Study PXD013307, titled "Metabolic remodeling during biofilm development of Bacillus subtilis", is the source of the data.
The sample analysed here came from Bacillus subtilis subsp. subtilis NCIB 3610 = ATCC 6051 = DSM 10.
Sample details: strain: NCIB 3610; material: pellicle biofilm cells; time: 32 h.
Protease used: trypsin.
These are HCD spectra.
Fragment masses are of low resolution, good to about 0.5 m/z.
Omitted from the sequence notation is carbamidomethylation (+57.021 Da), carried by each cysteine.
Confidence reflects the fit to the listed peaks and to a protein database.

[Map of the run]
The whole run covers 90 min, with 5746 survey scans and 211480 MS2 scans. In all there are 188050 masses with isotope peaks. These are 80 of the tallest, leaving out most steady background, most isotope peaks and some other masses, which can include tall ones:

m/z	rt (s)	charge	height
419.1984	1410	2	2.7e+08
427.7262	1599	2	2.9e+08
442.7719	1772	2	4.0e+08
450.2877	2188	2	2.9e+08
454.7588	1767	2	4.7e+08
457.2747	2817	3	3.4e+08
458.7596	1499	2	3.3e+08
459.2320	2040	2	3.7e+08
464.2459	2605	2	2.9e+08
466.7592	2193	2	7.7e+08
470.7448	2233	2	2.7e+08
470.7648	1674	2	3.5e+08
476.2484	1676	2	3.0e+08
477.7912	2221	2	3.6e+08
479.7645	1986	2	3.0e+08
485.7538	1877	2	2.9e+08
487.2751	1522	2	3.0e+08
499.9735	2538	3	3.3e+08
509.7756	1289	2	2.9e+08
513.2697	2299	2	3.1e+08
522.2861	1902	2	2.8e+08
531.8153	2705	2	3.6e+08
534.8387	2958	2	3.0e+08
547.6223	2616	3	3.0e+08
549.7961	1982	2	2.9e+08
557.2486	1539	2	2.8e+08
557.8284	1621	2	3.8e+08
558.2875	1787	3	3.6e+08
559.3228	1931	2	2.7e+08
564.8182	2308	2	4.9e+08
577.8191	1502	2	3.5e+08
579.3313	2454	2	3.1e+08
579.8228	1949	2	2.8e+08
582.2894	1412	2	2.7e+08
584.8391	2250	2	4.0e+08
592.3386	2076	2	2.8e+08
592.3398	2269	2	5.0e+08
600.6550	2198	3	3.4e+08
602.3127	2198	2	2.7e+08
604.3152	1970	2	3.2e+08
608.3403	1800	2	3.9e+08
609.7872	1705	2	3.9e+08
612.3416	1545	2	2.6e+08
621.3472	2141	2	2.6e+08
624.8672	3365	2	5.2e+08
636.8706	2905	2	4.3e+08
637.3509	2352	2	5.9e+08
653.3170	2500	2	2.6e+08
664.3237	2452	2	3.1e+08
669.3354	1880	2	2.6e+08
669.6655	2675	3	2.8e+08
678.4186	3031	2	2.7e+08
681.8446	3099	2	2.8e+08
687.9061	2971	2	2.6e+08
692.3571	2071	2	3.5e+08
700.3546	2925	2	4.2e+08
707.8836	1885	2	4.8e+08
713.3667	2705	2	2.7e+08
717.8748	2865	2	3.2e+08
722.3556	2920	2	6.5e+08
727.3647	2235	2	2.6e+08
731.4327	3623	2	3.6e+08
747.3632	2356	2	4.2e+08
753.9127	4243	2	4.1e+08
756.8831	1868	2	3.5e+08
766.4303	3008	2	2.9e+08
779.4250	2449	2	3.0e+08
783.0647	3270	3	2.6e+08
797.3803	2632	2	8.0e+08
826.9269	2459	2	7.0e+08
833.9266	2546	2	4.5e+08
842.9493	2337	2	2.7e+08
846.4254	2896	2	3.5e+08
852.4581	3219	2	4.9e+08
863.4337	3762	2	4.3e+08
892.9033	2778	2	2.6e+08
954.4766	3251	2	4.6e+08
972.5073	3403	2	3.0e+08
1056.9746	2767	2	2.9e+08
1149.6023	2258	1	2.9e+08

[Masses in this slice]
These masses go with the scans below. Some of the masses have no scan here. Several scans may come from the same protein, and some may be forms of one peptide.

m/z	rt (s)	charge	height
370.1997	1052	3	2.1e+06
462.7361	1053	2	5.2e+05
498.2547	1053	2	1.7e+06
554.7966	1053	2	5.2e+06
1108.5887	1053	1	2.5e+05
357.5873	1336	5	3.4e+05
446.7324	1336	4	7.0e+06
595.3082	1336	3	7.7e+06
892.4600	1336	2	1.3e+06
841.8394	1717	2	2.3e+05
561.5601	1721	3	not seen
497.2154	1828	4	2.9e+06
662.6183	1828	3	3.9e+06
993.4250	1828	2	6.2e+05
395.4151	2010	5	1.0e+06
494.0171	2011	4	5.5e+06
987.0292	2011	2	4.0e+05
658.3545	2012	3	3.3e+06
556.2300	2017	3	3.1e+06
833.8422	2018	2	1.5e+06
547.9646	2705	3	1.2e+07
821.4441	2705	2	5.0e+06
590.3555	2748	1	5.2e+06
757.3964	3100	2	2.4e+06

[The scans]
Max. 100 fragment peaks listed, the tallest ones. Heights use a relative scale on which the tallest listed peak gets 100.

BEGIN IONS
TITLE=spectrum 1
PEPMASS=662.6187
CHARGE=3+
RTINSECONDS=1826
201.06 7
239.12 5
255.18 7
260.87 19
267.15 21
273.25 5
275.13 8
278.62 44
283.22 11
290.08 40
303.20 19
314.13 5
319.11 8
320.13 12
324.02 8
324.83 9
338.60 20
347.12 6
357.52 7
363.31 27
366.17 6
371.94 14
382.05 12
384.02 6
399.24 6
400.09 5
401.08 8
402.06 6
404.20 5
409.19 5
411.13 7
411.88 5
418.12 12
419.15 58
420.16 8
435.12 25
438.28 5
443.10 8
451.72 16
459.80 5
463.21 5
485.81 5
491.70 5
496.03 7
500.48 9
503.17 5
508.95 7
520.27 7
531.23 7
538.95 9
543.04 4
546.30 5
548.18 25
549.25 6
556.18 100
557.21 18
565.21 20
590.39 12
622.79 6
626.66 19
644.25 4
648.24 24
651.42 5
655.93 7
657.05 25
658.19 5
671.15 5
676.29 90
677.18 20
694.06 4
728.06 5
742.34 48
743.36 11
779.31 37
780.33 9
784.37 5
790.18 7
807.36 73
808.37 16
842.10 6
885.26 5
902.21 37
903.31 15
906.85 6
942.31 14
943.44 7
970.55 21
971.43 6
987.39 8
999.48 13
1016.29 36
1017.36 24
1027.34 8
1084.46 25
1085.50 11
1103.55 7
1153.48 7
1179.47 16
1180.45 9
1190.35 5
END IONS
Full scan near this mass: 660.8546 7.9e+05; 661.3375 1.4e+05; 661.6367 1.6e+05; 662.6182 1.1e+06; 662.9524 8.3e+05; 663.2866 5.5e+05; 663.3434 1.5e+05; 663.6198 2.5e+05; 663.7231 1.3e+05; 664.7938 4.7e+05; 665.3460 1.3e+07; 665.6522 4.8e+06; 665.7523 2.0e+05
Explained peaks:
y2 +DR 290.08
y3 +E 419.15
y4 +H 556.18
y4++ 278.62
y5 +W 742.34
y6 +C 902.21
y6++ 451.72
y7 +N 1016.29
y8 +Y 1179.47
y8++ 590.39
b2 +YR 320.13
b3 +D 435.12
b4 +L 548.18
b4++ 275.13
b5 +Q 676.29
b5++ 338.60
b6 +M 807.36
b7++ +Y 485.81
b8 +N 1084.46
b9++ +C 622.79
b11++ +WH 784.37
y3-H2O 401.08
y6-NH3 885.26
b3-NH3 418.12
b4-NH3 531.23
a4 520.27
a6 779.31
y3 13C 420.16
b4 13C 549.25
y4 13C 557.21
b5 13C 677.18
y5 13C 743.36
b6 13C 808.37
y6 13C 903.31
y7 13C 1017.36
b8 13C 1085.50
y8 13C 1180.45
Putative peptide: YRDLQMYNCWHEDR (99%)
Protein: Asparagine synthetase [glutamine-hydrolyzing] 2 (asnH, P42113)

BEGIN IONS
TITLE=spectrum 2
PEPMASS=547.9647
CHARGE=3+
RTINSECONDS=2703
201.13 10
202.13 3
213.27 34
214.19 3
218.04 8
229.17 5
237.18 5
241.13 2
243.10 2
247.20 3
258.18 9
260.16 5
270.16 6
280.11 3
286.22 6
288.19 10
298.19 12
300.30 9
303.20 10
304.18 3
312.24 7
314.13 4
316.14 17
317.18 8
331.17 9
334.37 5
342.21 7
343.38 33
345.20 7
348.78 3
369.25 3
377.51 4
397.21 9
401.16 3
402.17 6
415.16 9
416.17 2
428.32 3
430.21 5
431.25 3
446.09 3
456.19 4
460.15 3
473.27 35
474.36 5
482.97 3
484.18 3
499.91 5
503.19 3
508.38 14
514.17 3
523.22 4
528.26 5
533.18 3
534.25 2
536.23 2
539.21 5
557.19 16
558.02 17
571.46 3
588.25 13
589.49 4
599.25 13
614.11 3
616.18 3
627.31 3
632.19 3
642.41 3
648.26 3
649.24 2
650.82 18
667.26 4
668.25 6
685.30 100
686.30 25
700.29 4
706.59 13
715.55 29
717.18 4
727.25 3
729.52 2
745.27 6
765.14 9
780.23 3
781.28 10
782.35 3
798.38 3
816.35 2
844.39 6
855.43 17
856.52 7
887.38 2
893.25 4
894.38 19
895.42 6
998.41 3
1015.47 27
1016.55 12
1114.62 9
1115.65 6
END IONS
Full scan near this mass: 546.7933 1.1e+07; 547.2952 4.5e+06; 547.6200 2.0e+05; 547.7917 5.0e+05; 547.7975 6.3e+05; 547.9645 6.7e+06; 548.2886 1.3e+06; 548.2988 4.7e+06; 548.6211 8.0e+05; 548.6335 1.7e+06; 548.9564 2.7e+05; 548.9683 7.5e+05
Explained peaks:
y2 +RK 303.20
y4 +GL 473.27
y5 +D 588.25
y6 +P 685.30
y6++ 343.38
y7 +I 798.38
y8 +G 855.43
y9 +C 1015.47
y9++ 508.38
y10 +V 1114.62
y10++ 558.02
y11++ +W 650.82
y12++ +E 715.55
y13++ +V 765.14
b2 +LV 213.27
b3 +E 342.21
b4 +W 528.26
b5 +V 627.31
b7 +CG 844.39
y4-NH3 456.19
y4 13C 474.36
y6 13C 686.30
y8 13C 856.52
y9 13C 1016.55
y10 13C 1115.65
Putative peptide: LVEWVCGIPDGLRK (99%)
Protein: Asparagine synthetase [glutamine-hydrolyzing] 2 (asnH, P42113)

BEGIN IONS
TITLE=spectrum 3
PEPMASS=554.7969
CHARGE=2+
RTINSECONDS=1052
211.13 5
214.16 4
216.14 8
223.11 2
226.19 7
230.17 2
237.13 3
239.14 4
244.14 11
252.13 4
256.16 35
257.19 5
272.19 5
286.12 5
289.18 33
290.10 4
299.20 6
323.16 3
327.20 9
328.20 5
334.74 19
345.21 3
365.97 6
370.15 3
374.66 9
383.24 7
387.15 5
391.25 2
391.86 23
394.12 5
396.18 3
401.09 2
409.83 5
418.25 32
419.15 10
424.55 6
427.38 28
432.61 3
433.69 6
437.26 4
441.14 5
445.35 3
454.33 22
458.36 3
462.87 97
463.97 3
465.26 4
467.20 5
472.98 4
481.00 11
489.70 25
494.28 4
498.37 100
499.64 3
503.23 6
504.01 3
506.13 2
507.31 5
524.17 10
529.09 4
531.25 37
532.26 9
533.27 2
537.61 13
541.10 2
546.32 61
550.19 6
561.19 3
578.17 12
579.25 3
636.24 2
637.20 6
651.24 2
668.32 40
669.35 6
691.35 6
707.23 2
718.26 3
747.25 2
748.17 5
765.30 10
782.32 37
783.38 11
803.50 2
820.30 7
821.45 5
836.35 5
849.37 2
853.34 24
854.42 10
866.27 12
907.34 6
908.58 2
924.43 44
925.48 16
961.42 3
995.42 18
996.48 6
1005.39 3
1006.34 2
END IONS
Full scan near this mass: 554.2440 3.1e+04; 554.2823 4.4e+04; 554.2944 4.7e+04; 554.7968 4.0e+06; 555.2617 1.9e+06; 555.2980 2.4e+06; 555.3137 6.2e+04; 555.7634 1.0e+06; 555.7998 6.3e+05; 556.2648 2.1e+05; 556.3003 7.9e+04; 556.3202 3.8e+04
Explained peaks:
y2 +NR 289.18
y3 +E 418.25
y4 +I 531.25
y5 +H 668.32
y5++ 334.74
y6 +N 782.32
y6++ 391.86
y7 +A 853.34
y7++ 427.38
y8 +A 924.43
y8++ 462.87
y9 +A 995.42
y9++ 498.37
b3 +IAA 256.16
b4 +A 327.20
b5 +N 441.14
b6 +H 578.17
b7 +I 691.35
b8 +E 820.30
y5-NH3 651.24
y6-NH3 765.30
y7-NH3 836.35
a4 299.20
y3 13C 419.15
y4 13C 532.26
b6 13C 579.25
y5 13C 669.35
y6 13C 783.38
y7 13C 854.42
y8 13C 925.48
y9 13C 996.48
Putative peptide: IAAANHIENR (99%)
Protein: Asparagine synthetase [glutamine-hydrolyzing] 2 (asnH, P42113)

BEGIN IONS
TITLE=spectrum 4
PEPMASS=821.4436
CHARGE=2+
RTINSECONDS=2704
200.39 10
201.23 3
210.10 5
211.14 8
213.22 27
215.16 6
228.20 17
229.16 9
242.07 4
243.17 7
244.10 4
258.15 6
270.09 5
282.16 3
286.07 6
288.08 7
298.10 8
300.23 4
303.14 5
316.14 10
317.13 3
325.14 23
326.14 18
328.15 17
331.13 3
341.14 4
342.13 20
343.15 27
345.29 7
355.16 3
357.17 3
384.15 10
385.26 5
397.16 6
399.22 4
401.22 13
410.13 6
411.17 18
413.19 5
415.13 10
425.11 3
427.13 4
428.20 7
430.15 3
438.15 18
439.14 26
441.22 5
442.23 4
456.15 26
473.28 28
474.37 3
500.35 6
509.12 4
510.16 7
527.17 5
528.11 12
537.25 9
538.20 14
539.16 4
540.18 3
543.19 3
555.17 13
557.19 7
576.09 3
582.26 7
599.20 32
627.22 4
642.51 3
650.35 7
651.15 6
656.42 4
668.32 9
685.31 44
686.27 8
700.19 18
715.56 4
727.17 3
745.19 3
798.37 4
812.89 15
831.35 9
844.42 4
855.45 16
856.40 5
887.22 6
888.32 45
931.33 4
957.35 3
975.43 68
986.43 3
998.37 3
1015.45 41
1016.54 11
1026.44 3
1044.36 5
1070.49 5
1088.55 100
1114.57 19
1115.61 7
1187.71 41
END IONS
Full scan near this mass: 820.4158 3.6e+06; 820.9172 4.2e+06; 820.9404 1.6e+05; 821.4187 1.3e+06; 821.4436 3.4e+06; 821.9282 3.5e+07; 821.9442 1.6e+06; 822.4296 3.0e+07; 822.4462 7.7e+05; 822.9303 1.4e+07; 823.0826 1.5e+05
Same neutral mass as scan 2, at another charge and at about the same time. Shared peaks include that scan's b7, y2, y4, y6, y7, y8, y9 and y10.
Explained peaks:
y2 +RK 303.14
y4 +GL 473.28
y6 +PD 685.31
y7 +I 798.37
y8 +G 855.45
y9 +C 1015.45
y10 +V 1114.57
b2 +LV 213.22
b3 +E 342.13
b4 +W 528.11
b5 +V 627.22
b7 +CG 844.42
b8 +I 957.35
y3-NH3 399.22
y4-NH3 456.15
y6-NH3 668.32
b3-NH3 325.14
b4-H2O 510.16
y4 13C 474.37
y6 13C 686.27
y8 13C 856.40
y9 13C 1016.54
y10 13C 1115.61
Putative peptide: LVEWVCGIPDGLRK (99%)
Protein: Asparagine synthetase [glutamine-hydrolyzing] 2 (asnH, P42113)

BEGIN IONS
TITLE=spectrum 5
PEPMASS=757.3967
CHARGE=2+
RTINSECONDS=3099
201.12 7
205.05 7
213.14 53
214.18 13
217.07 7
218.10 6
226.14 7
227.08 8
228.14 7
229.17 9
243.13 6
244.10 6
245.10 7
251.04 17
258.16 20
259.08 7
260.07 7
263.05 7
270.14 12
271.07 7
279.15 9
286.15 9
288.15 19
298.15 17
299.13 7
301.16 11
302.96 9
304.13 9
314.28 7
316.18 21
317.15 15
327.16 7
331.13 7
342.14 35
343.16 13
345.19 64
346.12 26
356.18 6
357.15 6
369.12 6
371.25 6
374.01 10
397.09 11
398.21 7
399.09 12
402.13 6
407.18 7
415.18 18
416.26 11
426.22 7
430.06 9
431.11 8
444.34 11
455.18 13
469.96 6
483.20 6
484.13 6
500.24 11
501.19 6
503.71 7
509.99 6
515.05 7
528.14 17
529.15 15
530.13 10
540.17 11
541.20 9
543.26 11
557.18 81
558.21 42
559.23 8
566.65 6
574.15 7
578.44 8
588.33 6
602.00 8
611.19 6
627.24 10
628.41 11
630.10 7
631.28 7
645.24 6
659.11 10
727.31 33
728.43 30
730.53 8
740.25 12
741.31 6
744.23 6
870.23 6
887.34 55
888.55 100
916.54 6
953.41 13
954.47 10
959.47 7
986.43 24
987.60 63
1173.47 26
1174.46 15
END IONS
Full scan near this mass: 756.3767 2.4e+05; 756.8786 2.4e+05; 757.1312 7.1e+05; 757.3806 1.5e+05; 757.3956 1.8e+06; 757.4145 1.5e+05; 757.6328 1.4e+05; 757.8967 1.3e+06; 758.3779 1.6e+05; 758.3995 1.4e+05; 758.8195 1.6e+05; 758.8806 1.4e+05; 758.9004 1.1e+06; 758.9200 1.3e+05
Relative to scan 2, the neutral mass is about 128.09 Da lighter. The peaks in common include that scan's b2, b3, b4 and b5. Moved by the same mass, divided by the ion's charge: that scan's y4 to 345.19 (y3 here), y6 to 557.18 (y5 here), y8 to 727.31 (y7 here), y9 to 887.34 (y8 here), y9++ to 444.34 (y8++ here).
Explained peaks:
y2 +LR 288.15
y3 +G 345.19
y5 +PD 557.18
y7 +GI 727.31
y8 +C 887.34
y8++ 444.34
y9 +V 986.43
b2 +LV 213.14
b3 +E 342.14
b4 +W 528.14
b5 +V 627.24
y2-H2O 270.14
y3-H2O 327.16
y5-NH3 540.17
a4 500.24
Putative peptide: LVEWVCGIPDGLR (99%)
Protein: Asparagine synthetase [glutamine-hydrolyzing] 2 (asnH, P42113)

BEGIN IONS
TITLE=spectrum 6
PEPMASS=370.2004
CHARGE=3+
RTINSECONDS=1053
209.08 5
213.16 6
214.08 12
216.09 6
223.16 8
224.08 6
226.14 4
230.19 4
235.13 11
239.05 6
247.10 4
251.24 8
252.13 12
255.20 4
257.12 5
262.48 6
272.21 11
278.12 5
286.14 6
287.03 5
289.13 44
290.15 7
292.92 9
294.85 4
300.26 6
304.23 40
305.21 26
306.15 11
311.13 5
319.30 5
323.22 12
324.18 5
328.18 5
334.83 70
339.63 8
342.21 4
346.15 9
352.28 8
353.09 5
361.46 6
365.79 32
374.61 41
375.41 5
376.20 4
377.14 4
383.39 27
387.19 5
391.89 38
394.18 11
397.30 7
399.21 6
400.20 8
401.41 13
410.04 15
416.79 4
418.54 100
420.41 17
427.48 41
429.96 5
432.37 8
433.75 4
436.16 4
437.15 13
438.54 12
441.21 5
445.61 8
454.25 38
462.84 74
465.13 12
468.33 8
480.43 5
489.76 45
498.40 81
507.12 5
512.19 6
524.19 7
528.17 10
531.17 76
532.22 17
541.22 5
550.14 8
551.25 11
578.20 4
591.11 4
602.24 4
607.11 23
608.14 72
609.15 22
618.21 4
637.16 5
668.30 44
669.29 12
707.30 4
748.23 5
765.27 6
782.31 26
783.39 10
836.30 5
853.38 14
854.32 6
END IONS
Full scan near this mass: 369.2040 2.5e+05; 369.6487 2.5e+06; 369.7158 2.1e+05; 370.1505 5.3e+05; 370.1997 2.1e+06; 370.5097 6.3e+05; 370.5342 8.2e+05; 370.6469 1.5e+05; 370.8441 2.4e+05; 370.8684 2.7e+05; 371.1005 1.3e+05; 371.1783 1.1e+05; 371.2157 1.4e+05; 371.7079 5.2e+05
Same neutral mass as scan 3, in a different charge state and at about the same time. The peaks in common include scan 3's y5, y5++, y6, y6++, y7, y7++, y8++ and y9++.
Explained peaks:
y2 +NR 289.13
y4 +IE 531.17
y5 +H 668.30
y5++ 334.83
y6 +N 782.31
y6++ 391.89
y7 +A 853.38
y7++ 427.48
y8++ +A 462.84
y9++ +A 498.40
b5 441.21
b6 +H 578.20
b7++ +I 346.15
y3-H2O 400.20
y4 13C 532.22
y5 13C 669.29
y6 13C 783.39
y7 13C 854.32
Putative peptide: IAAANHIENR (99%)
Protein: Asparagine synthetase [glutamine-hydrolyzing] 2 (asnH, P42113)

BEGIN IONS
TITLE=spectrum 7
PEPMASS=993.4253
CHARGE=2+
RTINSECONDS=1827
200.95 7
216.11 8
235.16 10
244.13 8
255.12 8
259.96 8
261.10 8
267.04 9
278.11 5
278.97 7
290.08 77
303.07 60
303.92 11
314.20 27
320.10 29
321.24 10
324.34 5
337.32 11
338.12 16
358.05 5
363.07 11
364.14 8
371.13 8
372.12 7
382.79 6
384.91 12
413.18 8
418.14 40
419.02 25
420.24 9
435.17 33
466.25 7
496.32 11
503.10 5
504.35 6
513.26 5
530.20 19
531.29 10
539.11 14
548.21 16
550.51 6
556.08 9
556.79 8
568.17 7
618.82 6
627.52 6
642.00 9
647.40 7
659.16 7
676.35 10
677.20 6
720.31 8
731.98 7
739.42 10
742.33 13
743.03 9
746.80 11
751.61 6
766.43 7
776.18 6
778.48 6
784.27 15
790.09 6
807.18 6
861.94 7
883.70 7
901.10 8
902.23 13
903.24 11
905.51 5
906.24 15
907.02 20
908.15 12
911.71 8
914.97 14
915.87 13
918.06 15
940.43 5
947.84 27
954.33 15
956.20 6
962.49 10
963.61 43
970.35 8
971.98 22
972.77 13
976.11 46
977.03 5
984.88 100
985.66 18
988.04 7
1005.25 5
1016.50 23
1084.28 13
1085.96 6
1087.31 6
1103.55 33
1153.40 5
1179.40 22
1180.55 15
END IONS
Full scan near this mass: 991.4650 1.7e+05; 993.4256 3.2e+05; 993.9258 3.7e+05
Same neutral mass as scan 1, in a different charge state and at about the same time. Shared peaks include scan 1's b4, b5, b6, y2, y4, y5, y6 and y8.
Explained peaks:
y2 +DR 290.08
y4 +HE 556.08
y5 +W 742.33
y6 +C 902.23
y8 +YN 1179.40
b2 +YR 320.10
b3 +D 435.17
b4 +L 548.21
b5 +Q 676.35
b6 +M 807.18
b7 +Y 970.35
b2-NH3 303.07
b3-NH3 418.14
b4-H2O 530.20
y8 13C 1180.55
Putative peptide: YRDLQMYNCWHEDR (99%)
Protein: Asparagine synthetase [glutamine-hydrolyzing] 2 (asnH, P42113)

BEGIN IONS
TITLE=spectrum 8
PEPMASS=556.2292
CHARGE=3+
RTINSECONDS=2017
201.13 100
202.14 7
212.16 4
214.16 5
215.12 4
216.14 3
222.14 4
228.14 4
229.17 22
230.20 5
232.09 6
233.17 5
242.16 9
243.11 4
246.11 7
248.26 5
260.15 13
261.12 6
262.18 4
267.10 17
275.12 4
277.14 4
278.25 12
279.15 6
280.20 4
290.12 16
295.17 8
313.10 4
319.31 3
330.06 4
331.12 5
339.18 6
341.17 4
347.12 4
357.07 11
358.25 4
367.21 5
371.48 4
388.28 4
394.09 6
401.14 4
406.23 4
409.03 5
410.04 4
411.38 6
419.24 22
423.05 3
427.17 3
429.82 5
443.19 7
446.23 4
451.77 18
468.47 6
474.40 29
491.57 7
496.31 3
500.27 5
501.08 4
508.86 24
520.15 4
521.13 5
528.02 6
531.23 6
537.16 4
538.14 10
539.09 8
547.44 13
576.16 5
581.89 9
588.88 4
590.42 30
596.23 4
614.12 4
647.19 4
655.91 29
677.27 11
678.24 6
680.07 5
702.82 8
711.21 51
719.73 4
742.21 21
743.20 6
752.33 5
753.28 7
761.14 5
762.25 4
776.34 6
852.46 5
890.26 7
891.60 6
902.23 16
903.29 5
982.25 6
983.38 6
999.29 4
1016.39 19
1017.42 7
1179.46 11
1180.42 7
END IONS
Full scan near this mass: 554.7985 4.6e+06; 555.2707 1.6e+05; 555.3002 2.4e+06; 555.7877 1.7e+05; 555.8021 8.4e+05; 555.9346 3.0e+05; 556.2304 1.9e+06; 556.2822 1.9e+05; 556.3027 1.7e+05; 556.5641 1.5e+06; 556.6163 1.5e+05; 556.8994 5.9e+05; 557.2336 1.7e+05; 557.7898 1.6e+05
Compared with scan 1, the neutral mass is about 319.17 Da lighter. Shared peaks include that scan's y2, y3, y5, y6, y6++, y7, y8 and y8++. Shifted by that mass: scan 1's b4 to 229.17 (b2 here), b5 to 357.07 (b3 here).
Explained peaks:
y2 +DR 290.12
y3 +E 419.24
y5 +WH 742.21
y6 +C 902.23
y6++ 451.77
y7 +N 1016.39
y7++ 508.86
y8 +Y 1179.46
y8++ 590.42
y9++ +M 655.91
b2 +DL 229.17
b3 +Q 357.07
y4-H2O 538.14
b8-H2O++ 547.44
a2 201.13
y10-H2O++ or y10-NH3++ 711.21
y5 13C 743.20
y6 13C 903.29
y7 13C 1017.42
y8 13C 1180.42
Putative peptide: DLQMYNCWHEDR (99%)
Protein: Asparagine synthetase [glutamine-hydrolyzing] 2 (asnH, P42113)

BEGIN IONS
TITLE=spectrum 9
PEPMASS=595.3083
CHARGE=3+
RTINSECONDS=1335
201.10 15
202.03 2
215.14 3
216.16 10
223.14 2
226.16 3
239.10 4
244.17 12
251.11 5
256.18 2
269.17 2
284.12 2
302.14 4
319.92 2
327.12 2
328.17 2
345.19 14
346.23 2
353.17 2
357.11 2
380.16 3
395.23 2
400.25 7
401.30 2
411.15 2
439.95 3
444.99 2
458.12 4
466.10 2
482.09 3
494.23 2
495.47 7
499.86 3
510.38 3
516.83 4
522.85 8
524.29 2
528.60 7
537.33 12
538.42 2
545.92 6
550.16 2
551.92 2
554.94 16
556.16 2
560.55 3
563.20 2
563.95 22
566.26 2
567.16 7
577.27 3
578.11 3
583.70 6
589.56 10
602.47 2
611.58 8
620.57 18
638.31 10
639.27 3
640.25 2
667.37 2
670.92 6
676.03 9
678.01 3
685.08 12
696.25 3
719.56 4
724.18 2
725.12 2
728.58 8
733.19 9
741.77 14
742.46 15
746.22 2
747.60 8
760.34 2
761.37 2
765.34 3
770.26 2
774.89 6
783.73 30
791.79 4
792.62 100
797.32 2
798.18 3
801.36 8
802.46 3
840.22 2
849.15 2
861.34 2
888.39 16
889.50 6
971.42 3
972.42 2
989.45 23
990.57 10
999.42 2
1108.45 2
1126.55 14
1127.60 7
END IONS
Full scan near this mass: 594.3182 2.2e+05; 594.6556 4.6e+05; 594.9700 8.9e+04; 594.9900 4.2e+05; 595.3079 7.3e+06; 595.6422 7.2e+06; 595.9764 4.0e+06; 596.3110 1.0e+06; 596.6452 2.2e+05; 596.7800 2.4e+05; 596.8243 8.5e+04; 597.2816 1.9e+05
Explained peaks:
y2 +PK 244.17
y3 +R 400.25
y4 +H 537.33
y4++ 269.17
y5 +T 638.31
y6 +Y 801.36
y7 +S 888.39
y8 +T 989.45
y9 +H 1126.55
y9++ 563.95
y10++ +L 620.57
y11++ +E 685.08
y12++ +N 741.77
y13++ +T 792.62
b2 +SL 201.10
b3 +T 302.14
y2-H2O 226.16
y9-H2O++ 554.94
y11-H2O++ 676.03
b3-H2O 284.12
y13-H2O++ or y13-NH3++ 783.73
parent-H2O+++ 589.56
y3 13C 401.30
y4 13C 538.42
y5 13C 639.27
y6 13C 802.46
y7 13C 889.50
y8 13C 990.57
y9 13C 1127.60
Putative peptide: SLTNELHTSYTHRPK (99%)
Protein: Asparagine synthetase [glutamine-hydrolyzing] 2 (asnH, P42113)

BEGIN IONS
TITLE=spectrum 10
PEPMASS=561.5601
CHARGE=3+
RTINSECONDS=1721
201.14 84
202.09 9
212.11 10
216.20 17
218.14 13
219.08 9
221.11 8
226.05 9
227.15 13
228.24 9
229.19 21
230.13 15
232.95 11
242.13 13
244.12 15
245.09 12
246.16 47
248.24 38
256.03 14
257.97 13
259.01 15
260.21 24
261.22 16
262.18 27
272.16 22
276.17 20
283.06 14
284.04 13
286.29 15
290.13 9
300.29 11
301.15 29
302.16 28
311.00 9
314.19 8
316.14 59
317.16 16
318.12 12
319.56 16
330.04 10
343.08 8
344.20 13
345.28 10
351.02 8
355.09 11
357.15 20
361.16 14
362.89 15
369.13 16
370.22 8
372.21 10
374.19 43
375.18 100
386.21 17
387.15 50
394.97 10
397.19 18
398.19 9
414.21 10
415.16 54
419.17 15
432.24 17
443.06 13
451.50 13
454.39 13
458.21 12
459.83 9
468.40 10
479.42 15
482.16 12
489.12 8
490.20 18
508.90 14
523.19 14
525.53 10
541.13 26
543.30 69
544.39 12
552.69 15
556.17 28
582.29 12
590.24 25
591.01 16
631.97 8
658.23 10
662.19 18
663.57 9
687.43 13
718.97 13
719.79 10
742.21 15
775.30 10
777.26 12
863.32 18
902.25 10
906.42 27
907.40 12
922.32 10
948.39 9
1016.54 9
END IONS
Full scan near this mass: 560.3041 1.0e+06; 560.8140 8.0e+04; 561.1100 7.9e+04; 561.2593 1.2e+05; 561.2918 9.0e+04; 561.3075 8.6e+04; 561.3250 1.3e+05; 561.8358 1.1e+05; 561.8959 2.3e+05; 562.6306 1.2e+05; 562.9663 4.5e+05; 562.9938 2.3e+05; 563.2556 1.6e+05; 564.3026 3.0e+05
Relative to scan 8, this peptide measures about 15.99 Da heavier. The peaks in common include scan 8's b2, b3, y2, y3, y5, y6, y7++ and y8++.
Explained peaks:
y2 +DR 290.13
y3 +E 419.17
y4 +H 556.17
y5 +W 742.21
y6 +C 902.25
y7++ +N 508.90
y8++ +Y 590.24
b2 +DL 229.19
b3 +Q 357.15
a2 201.14
Putative peptide: DLQM[Oxidation]YNCWHEDR (90%)
Protein: Asparagine synthetase [glutamine-hydrolyzing] 2 (asnH, P42113)

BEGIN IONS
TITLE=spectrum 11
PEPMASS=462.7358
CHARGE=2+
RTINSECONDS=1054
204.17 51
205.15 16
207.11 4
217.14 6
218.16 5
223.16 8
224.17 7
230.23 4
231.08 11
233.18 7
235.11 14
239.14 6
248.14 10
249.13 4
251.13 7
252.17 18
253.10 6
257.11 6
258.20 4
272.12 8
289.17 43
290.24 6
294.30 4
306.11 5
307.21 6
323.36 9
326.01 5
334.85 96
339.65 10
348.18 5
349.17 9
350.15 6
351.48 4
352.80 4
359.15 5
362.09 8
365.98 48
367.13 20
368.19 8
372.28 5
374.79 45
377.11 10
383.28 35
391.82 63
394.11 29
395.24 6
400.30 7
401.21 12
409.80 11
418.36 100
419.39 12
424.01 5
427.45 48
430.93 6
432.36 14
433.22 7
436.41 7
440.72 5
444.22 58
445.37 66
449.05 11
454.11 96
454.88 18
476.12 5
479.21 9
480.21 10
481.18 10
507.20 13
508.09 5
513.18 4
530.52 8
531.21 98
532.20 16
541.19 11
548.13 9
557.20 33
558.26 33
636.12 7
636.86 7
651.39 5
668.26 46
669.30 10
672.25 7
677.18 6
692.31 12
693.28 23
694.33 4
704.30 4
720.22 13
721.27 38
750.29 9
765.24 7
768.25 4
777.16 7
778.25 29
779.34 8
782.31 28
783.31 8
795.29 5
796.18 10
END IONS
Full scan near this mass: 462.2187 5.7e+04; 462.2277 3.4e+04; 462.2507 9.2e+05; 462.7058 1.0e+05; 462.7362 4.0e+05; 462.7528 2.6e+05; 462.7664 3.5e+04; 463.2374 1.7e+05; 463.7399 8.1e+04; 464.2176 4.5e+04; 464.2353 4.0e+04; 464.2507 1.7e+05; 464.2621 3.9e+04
Compared with scan 3, the neutral mass is about 184.12 Da lighter. The two peak together, so the shorter may have broken off the longer in the ion source. Shared peaks include that scan's y2, y4, y5, y5++, y6, y6++ and y7++. Moved by the same mass: that scan's b6 to 394.11 (b4 here), b7 to 507.20 (b5 here).
Explained peaks:
y2 +NR 289.17
y4 +IE 531.21
y5 +H 668.26
y5++ 334.85
y6 +N 782.31
y6++ 391.82
y7++ +A 427.45
b4 394.11
b5 +I 507.20
b7 +EN 750.29
y2-NH3 272.12
y4-H2O 513.18
b3-H2O 239.14
b4-NH3 377.11
a5 479.21
b4 13C 395.24
b5 13C 508.09
y4 13C 532.20
y5 13C 669.30
y6 13C 783.31
Putative peptide: AANHIENR (99%)
Protein: Asparagine synthetase [glutamine-hydrolyzing] 2 (asnH, P42113)

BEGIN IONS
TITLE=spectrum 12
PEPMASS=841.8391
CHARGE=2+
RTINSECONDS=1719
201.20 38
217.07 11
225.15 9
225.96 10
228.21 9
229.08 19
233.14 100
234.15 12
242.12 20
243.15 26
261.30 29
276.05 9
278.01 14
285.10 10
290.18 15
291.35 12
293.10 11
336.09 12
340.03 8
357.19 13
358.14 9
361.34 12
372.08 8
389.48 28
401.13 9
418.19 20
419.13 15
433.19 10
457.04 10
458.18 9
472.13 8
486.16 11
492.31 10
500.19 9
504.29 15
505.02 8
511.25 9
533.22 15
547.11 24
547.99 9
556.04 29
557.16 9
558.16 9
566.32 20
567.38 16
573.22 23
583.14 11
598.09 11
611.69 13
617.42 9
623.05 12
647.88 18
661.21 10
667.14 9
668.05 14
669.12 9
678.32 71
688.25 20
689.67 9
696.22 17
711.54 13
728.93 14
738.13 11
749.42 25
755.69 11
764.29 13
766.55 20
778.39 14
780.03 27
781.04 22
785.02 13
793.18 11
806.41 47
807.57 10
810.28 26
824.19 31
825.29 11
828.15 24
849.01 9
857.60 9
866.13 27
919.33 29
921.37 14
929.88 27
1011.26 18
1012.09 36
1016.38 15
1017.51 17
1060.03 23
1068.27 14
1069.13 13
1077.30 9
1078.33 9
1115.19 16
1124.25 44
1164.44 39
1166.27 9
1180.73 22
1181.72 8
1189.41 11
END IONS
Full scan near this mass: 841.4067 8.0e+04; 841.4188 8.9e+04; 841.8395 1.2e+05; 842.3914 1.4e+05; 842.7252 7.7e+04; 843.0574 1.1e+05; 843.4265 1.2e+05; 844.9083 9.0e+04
Same neutral mass as scan 10, at another charge and at about the same time. The peaks in common include that scan's b2, b3 and y2.
Explained peaks:
y2 +DR 290.18
y7 1016.38
b2 +DL 229.08
b3 +Q 357.19
b4 +M[Oxidation] 504.29
b5 +Y 667.14
b3-NH3 340.03
b4-H2O 486.16
b6-NH3 764.29
a2 201.20
Putative peptide: DLQM[Oxidation]YNCWHEDR (90%)
Protein: Asparagine synthetase [glutamine-hydrolyzing] 2 (asnH, P42113)

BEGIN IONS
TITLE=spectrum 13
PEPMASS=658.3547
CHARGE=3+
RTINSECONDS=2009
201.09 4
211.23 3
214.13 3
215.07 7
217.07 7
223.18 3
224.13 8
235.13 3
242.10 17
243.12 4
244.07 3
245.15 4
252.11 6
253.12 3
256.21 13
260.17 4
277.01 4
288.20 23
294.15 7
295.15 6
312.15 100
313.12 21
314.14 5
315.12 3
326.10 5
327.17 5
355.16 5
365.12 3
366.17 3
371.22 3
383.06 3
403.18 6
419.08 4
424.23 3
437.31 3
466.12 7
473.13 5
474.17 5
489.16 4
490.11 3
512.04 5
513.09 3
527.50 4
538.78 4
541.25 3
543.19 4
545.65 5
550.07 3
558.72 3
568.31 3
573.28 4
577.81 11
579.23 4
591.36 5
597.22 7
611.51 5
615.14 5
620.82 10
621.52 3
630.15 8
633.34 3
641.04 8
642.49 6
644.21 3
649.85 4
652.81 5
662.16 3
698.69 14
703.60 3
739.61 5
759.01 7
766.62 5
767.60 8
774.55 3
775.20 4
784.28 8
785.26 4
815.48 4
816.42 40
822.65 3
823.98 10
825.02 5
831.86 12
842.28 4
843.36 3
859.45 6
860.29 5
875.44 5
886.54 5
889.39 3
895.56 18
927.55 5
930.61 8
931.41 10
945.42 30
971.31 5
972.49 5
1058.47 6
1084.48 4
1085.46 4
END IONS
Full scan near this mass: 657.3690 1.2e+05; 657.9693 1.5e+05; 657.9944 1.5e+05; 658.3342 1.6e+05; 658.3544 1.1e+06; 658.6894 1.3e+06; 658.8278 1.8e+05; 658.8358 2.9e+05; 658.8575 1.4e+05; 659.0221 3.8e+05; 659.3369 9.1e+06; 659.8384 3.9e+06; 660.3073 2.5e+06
Relative to scan 3, the neutral mass is about 864.46 Da heavier. Shared peaks include that scan's b3 and b4. Moved by the same mass, divided by the ion's charge: scan 3's y6++ to 823.98 (y13++ here).
Explained peaks:
y2 +HR 312.15
y6 784.28
y9++ +NRV 577.81
y11++ +IE 698.69
y13++ +NH 823.98
y16+++ +AAA 620.82
b3 +IAA 256.21
b4 +A 327.17
b15++ 831.86
y6 13C 785.26
Putative peptide: IAAANHIENRVPFLDHR (99%)
Protein: Asparagine synthetase [glutamine-hydrolyzing] 2 (asnH, P42113)

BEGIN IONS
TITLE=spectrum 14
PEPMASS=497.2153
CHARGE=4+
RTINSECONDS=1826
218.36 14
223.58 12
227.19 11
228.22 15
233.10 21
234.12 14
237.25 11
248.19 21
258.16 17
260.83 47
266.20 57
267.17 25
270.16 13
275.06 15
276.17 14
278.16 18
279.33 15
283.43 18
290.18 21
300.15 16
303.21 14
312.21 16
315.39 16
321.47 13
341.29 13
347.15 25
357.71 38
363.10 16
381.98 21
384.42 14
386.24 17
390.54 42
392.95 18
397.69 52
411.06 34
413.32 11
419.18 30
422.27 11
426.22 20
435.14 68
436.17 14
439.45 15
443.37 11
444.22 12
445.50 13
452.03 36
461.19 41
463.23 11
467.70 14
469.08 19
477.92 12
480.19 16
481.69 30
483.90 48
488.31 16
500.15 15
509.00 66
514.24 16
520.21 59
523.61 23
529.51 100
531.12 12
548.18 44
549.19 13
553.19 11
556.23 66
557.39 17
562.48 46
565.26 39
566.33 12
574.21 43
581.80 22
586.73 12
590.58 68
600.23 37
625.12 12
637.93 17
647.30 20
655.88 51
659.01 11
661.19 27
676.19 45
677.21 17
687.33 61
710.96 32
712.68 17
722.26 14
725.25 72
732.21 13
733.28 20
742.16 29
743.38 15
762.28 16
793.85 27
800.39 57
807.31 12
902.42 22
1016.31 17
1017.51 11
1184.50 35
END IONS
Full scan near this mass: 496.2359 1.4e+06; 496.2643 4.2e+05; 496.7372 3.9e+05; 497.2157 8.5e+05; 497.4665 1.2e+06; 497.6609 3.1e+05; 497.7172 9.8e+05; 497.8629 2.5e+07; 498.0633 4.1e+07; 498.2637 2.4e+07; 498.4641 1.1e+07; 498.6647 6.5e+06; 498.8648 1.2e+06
The same neutral mass as scan 1, in a different charge state and at about the same time. Recurring here: scan 1's b6, y2, y3, y4, y5, y6, y7 and y8++.
Explained peaks:
y2 +DR 290.18
y3 +E 419.18
y4 +H 556.23
y5 +W 742.16
y6 +C 902.42
y7 +N 1016.31
y7++ 509.00
y8++ +Y 590.58
y9++ +M 655.88
b3 +YRD 435.14
b4 +L 548.18
b5 +Q 676.19
b6 +M 807.31
b3 13C 436.17
b4 13C 549.19
y4 13C 557.39
b5 13C 677.21
Putative peptide: YRDLQMYNCWHEDR (99%)
Protein: Asparagine synthetase [glutamine-hydrolyzing] 2 (asnH, P42113)

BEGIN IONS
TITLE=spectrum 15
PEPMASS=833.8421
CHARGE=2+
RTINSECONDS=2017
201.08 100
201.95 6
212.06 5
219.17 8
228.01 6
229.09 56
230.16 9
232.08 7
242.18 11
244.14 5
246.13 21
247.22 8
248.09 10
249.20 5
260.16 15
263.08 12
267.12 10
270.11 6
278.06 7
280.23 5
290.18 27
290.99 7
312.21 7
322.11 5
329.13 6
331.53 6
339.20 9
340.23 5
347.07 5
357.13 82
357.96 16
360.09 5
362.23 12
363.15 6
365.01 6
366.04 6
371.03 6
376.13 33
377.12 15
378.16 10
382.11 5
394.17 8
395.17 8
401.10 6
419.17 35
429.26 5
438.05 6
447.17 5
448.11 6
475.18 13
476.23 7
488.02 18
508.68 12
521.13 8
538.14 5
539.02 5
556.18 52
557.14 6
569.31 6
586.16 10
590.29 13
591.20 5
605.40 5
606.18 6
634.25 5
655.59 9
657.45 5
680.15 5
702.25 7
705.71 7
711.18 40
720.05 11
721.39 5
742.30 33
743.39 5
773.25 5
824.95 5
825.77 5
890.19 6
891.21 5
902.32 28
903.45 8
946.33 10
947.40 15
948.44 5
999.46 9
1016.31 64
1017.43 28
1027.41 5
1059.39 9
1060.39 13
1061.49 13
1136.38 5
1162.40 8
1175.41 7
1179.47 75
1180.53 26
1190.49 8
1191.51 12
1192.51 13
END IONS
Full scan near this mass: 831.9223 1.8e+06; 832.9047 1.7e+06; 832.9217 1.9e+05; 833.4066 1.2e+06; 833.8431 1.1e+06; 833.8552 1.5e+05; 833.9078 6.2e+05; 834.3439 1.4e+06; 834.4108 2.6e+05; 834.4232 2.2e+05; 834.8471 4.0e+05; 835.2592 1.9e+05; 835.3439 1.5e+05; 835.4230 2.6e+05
Same neutral mass as scan 8, in a different charge state and at about the same time. The peaks in common include scan 8's y2, y3, y5, y6, y7, y7++, y8 and y8++.
Explained peaks:
y2 +DR 290.18
y3 +E 419.17
y4 +H 556.18
y5 +W 742.30
y6 +C 902.32
y7 +N 1016.31
y7++ 508.68
y8 +Y 1179.47
y8++ 590.29
y10++ +QM 720.05
b2 +DL 229.09
b3 +Q 357.13
y8-NH3 1162.40
b3-H2O 339.20
b5-NH3 634.25
a2 201.08
a3 329.13
b3 13C 357.96
y4 13C 557.14
y5 13C 743.39
y6 13C 903.45
y7 13C 1017.43
y8 13C 1180.53
Putative peptide: DLQMYNCWHEDR (99%)
Protein: Asparagine synthetase [glutamine-hydrolyzing] 2 (asnH, P42113)

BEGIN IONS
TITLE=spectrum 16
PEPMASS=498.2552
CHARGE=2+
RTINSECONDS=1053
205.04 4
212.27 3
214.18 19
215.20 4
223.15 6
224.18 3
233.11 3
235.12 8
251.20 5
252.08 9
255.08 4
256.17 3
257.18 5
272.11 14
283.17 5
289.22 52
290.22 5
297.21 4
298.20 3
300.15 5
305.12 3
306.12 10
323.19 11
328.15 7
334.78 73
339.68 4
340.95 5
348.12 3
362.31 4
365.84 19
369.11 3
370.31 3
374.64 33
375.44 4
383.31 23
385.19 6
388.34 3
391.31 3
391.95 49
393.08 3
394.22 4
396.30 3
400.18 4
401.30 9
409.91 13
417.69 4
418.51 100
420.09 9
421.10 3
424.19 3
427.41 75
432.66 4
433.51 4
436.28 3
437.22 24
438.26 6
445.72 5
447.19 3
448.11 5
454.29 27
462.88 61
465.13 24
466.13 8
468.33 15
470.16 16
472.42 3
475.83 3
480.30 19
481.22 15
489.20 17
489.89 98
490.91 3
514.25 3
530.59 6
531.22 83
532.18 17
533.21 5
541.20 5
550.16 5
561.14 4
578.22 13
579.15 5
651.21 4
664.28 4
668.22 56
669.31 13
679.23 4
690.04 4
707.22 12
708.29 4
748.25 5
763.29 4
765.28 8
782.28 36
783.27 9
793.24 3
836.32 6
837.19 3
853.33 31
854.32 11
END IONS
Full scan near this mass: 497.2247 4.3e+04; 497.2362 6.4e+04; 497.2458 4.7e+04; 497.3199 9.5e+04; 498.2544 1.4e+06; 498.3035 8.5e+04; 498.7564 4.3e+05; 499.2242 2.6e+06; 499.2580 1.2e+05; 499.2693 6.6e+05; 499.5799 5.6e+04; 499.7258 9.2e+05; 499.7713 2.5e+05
Against scan 11, the neutral mass is about 71.04 Da heavier. The two peak together, so the shorter may have broken off the longer in the ion source. Recurring here: that scan's y2, y4, y5, y5++, y6, y6++ and y7++. Moved by the same mass: scan 11's b4 to 465.13 (b5 here), b5 to 578.22 (b6 here).
Explained peaks:
y2 +NR 289.22
y4 +IE 531.22
y5 +H 668.22
y5++ 334.78
y6 +N 782.28
y6++ 391.95
y7 +A 853.33
y7++ 427.41
y8++ +A 462.88
b3 +AAA 214.18
b4 +N 328.15
b5 +H 465.13
b6 +I 578.22
b7 +E 707.22
y2-NH3 272.11
y5-NH3 651.21
y6-NH3 765.28
y7-NH3 836.32
b5-H2O 447.19
b5-NH3 448.11
parent-H2O++ 489.20
b5 13C 466.13
y4 13C 532.18
b6 13C 579.15
y5 13C 669.31
b7 13C 708.29
y6 13C 783.27
y7-NH3 13C 837.19
y7 13C 854.32
Putative peptide: AAANHIENR (99%)
Protein: Asparagine synthetase [glutamine-hydrolyzing] 2 (asnH, P42113)

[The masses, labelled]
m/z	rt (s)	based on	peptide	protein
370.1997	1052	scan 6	IAAANHIENR	asnH
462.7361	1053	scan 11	AANHIENR	asnH
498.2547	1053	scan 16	AAANHIENR	asnH
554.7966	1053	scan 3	IAAANHIENR	asnH
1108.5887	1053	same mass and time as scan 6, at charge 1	IAAANHIENR	asnH
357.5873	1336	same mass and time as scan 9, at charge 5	SLTNELHTSYTHRPK	asnH
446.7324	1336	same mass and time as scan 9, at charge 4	SLTNELHTSYTHRPK	asnH
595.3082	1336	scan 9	SLTNELHTSYTHRPK	asnH
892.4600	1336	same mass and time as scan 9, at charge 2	SLTNELHTSYTHRPK	asnH
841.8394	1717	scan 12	DLQM[Oxidation]YNCWHEDR	asnH
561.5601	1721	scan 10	DLQM[Oxidation]YNCWHEDR	asnH
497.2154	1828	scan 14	YRDLQMYNCWHEDR	asnH
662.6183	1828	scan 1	YRDLQMYNCWHEDR	asnH
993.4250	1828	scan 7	YRDLQMYNCWHEDR	asnH
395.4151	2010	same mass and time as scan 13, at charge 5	IAAANHIENRVPFLDHR	asnH
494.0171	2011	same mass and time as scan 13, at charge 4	IAAANHIENRVPFLDHR	asnH
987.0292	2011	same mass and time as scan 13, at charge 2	IAAANHIENRVPFLDHR	asnH
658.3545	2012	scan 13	IAAANHIENRVPFLDHR	asnH
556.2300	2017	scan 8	DLQMYNCWHEDR	asnH
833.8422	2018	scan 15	DLQMYNCWHEDR	asnH
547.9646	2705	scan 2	LVEWVCGIPDGLRK	asnH
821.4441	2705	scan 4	LVEWVCGIPDGLRK	asnH
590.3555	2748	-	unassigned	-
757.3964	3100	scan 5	LVEWVCGIPDGLR	asnH

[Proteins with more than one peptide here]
- Scans 1, 2, 3, 4, 5, 6, 7, 8, 9, 10, 11, 12, 13, 14, 15 and 16: 9 peptides of Asparagine synthetase [glutamine-hydrolyzing] 2 (asnH, P42113). These scans cover residues 461-505 and 517-531 of its 747 residues.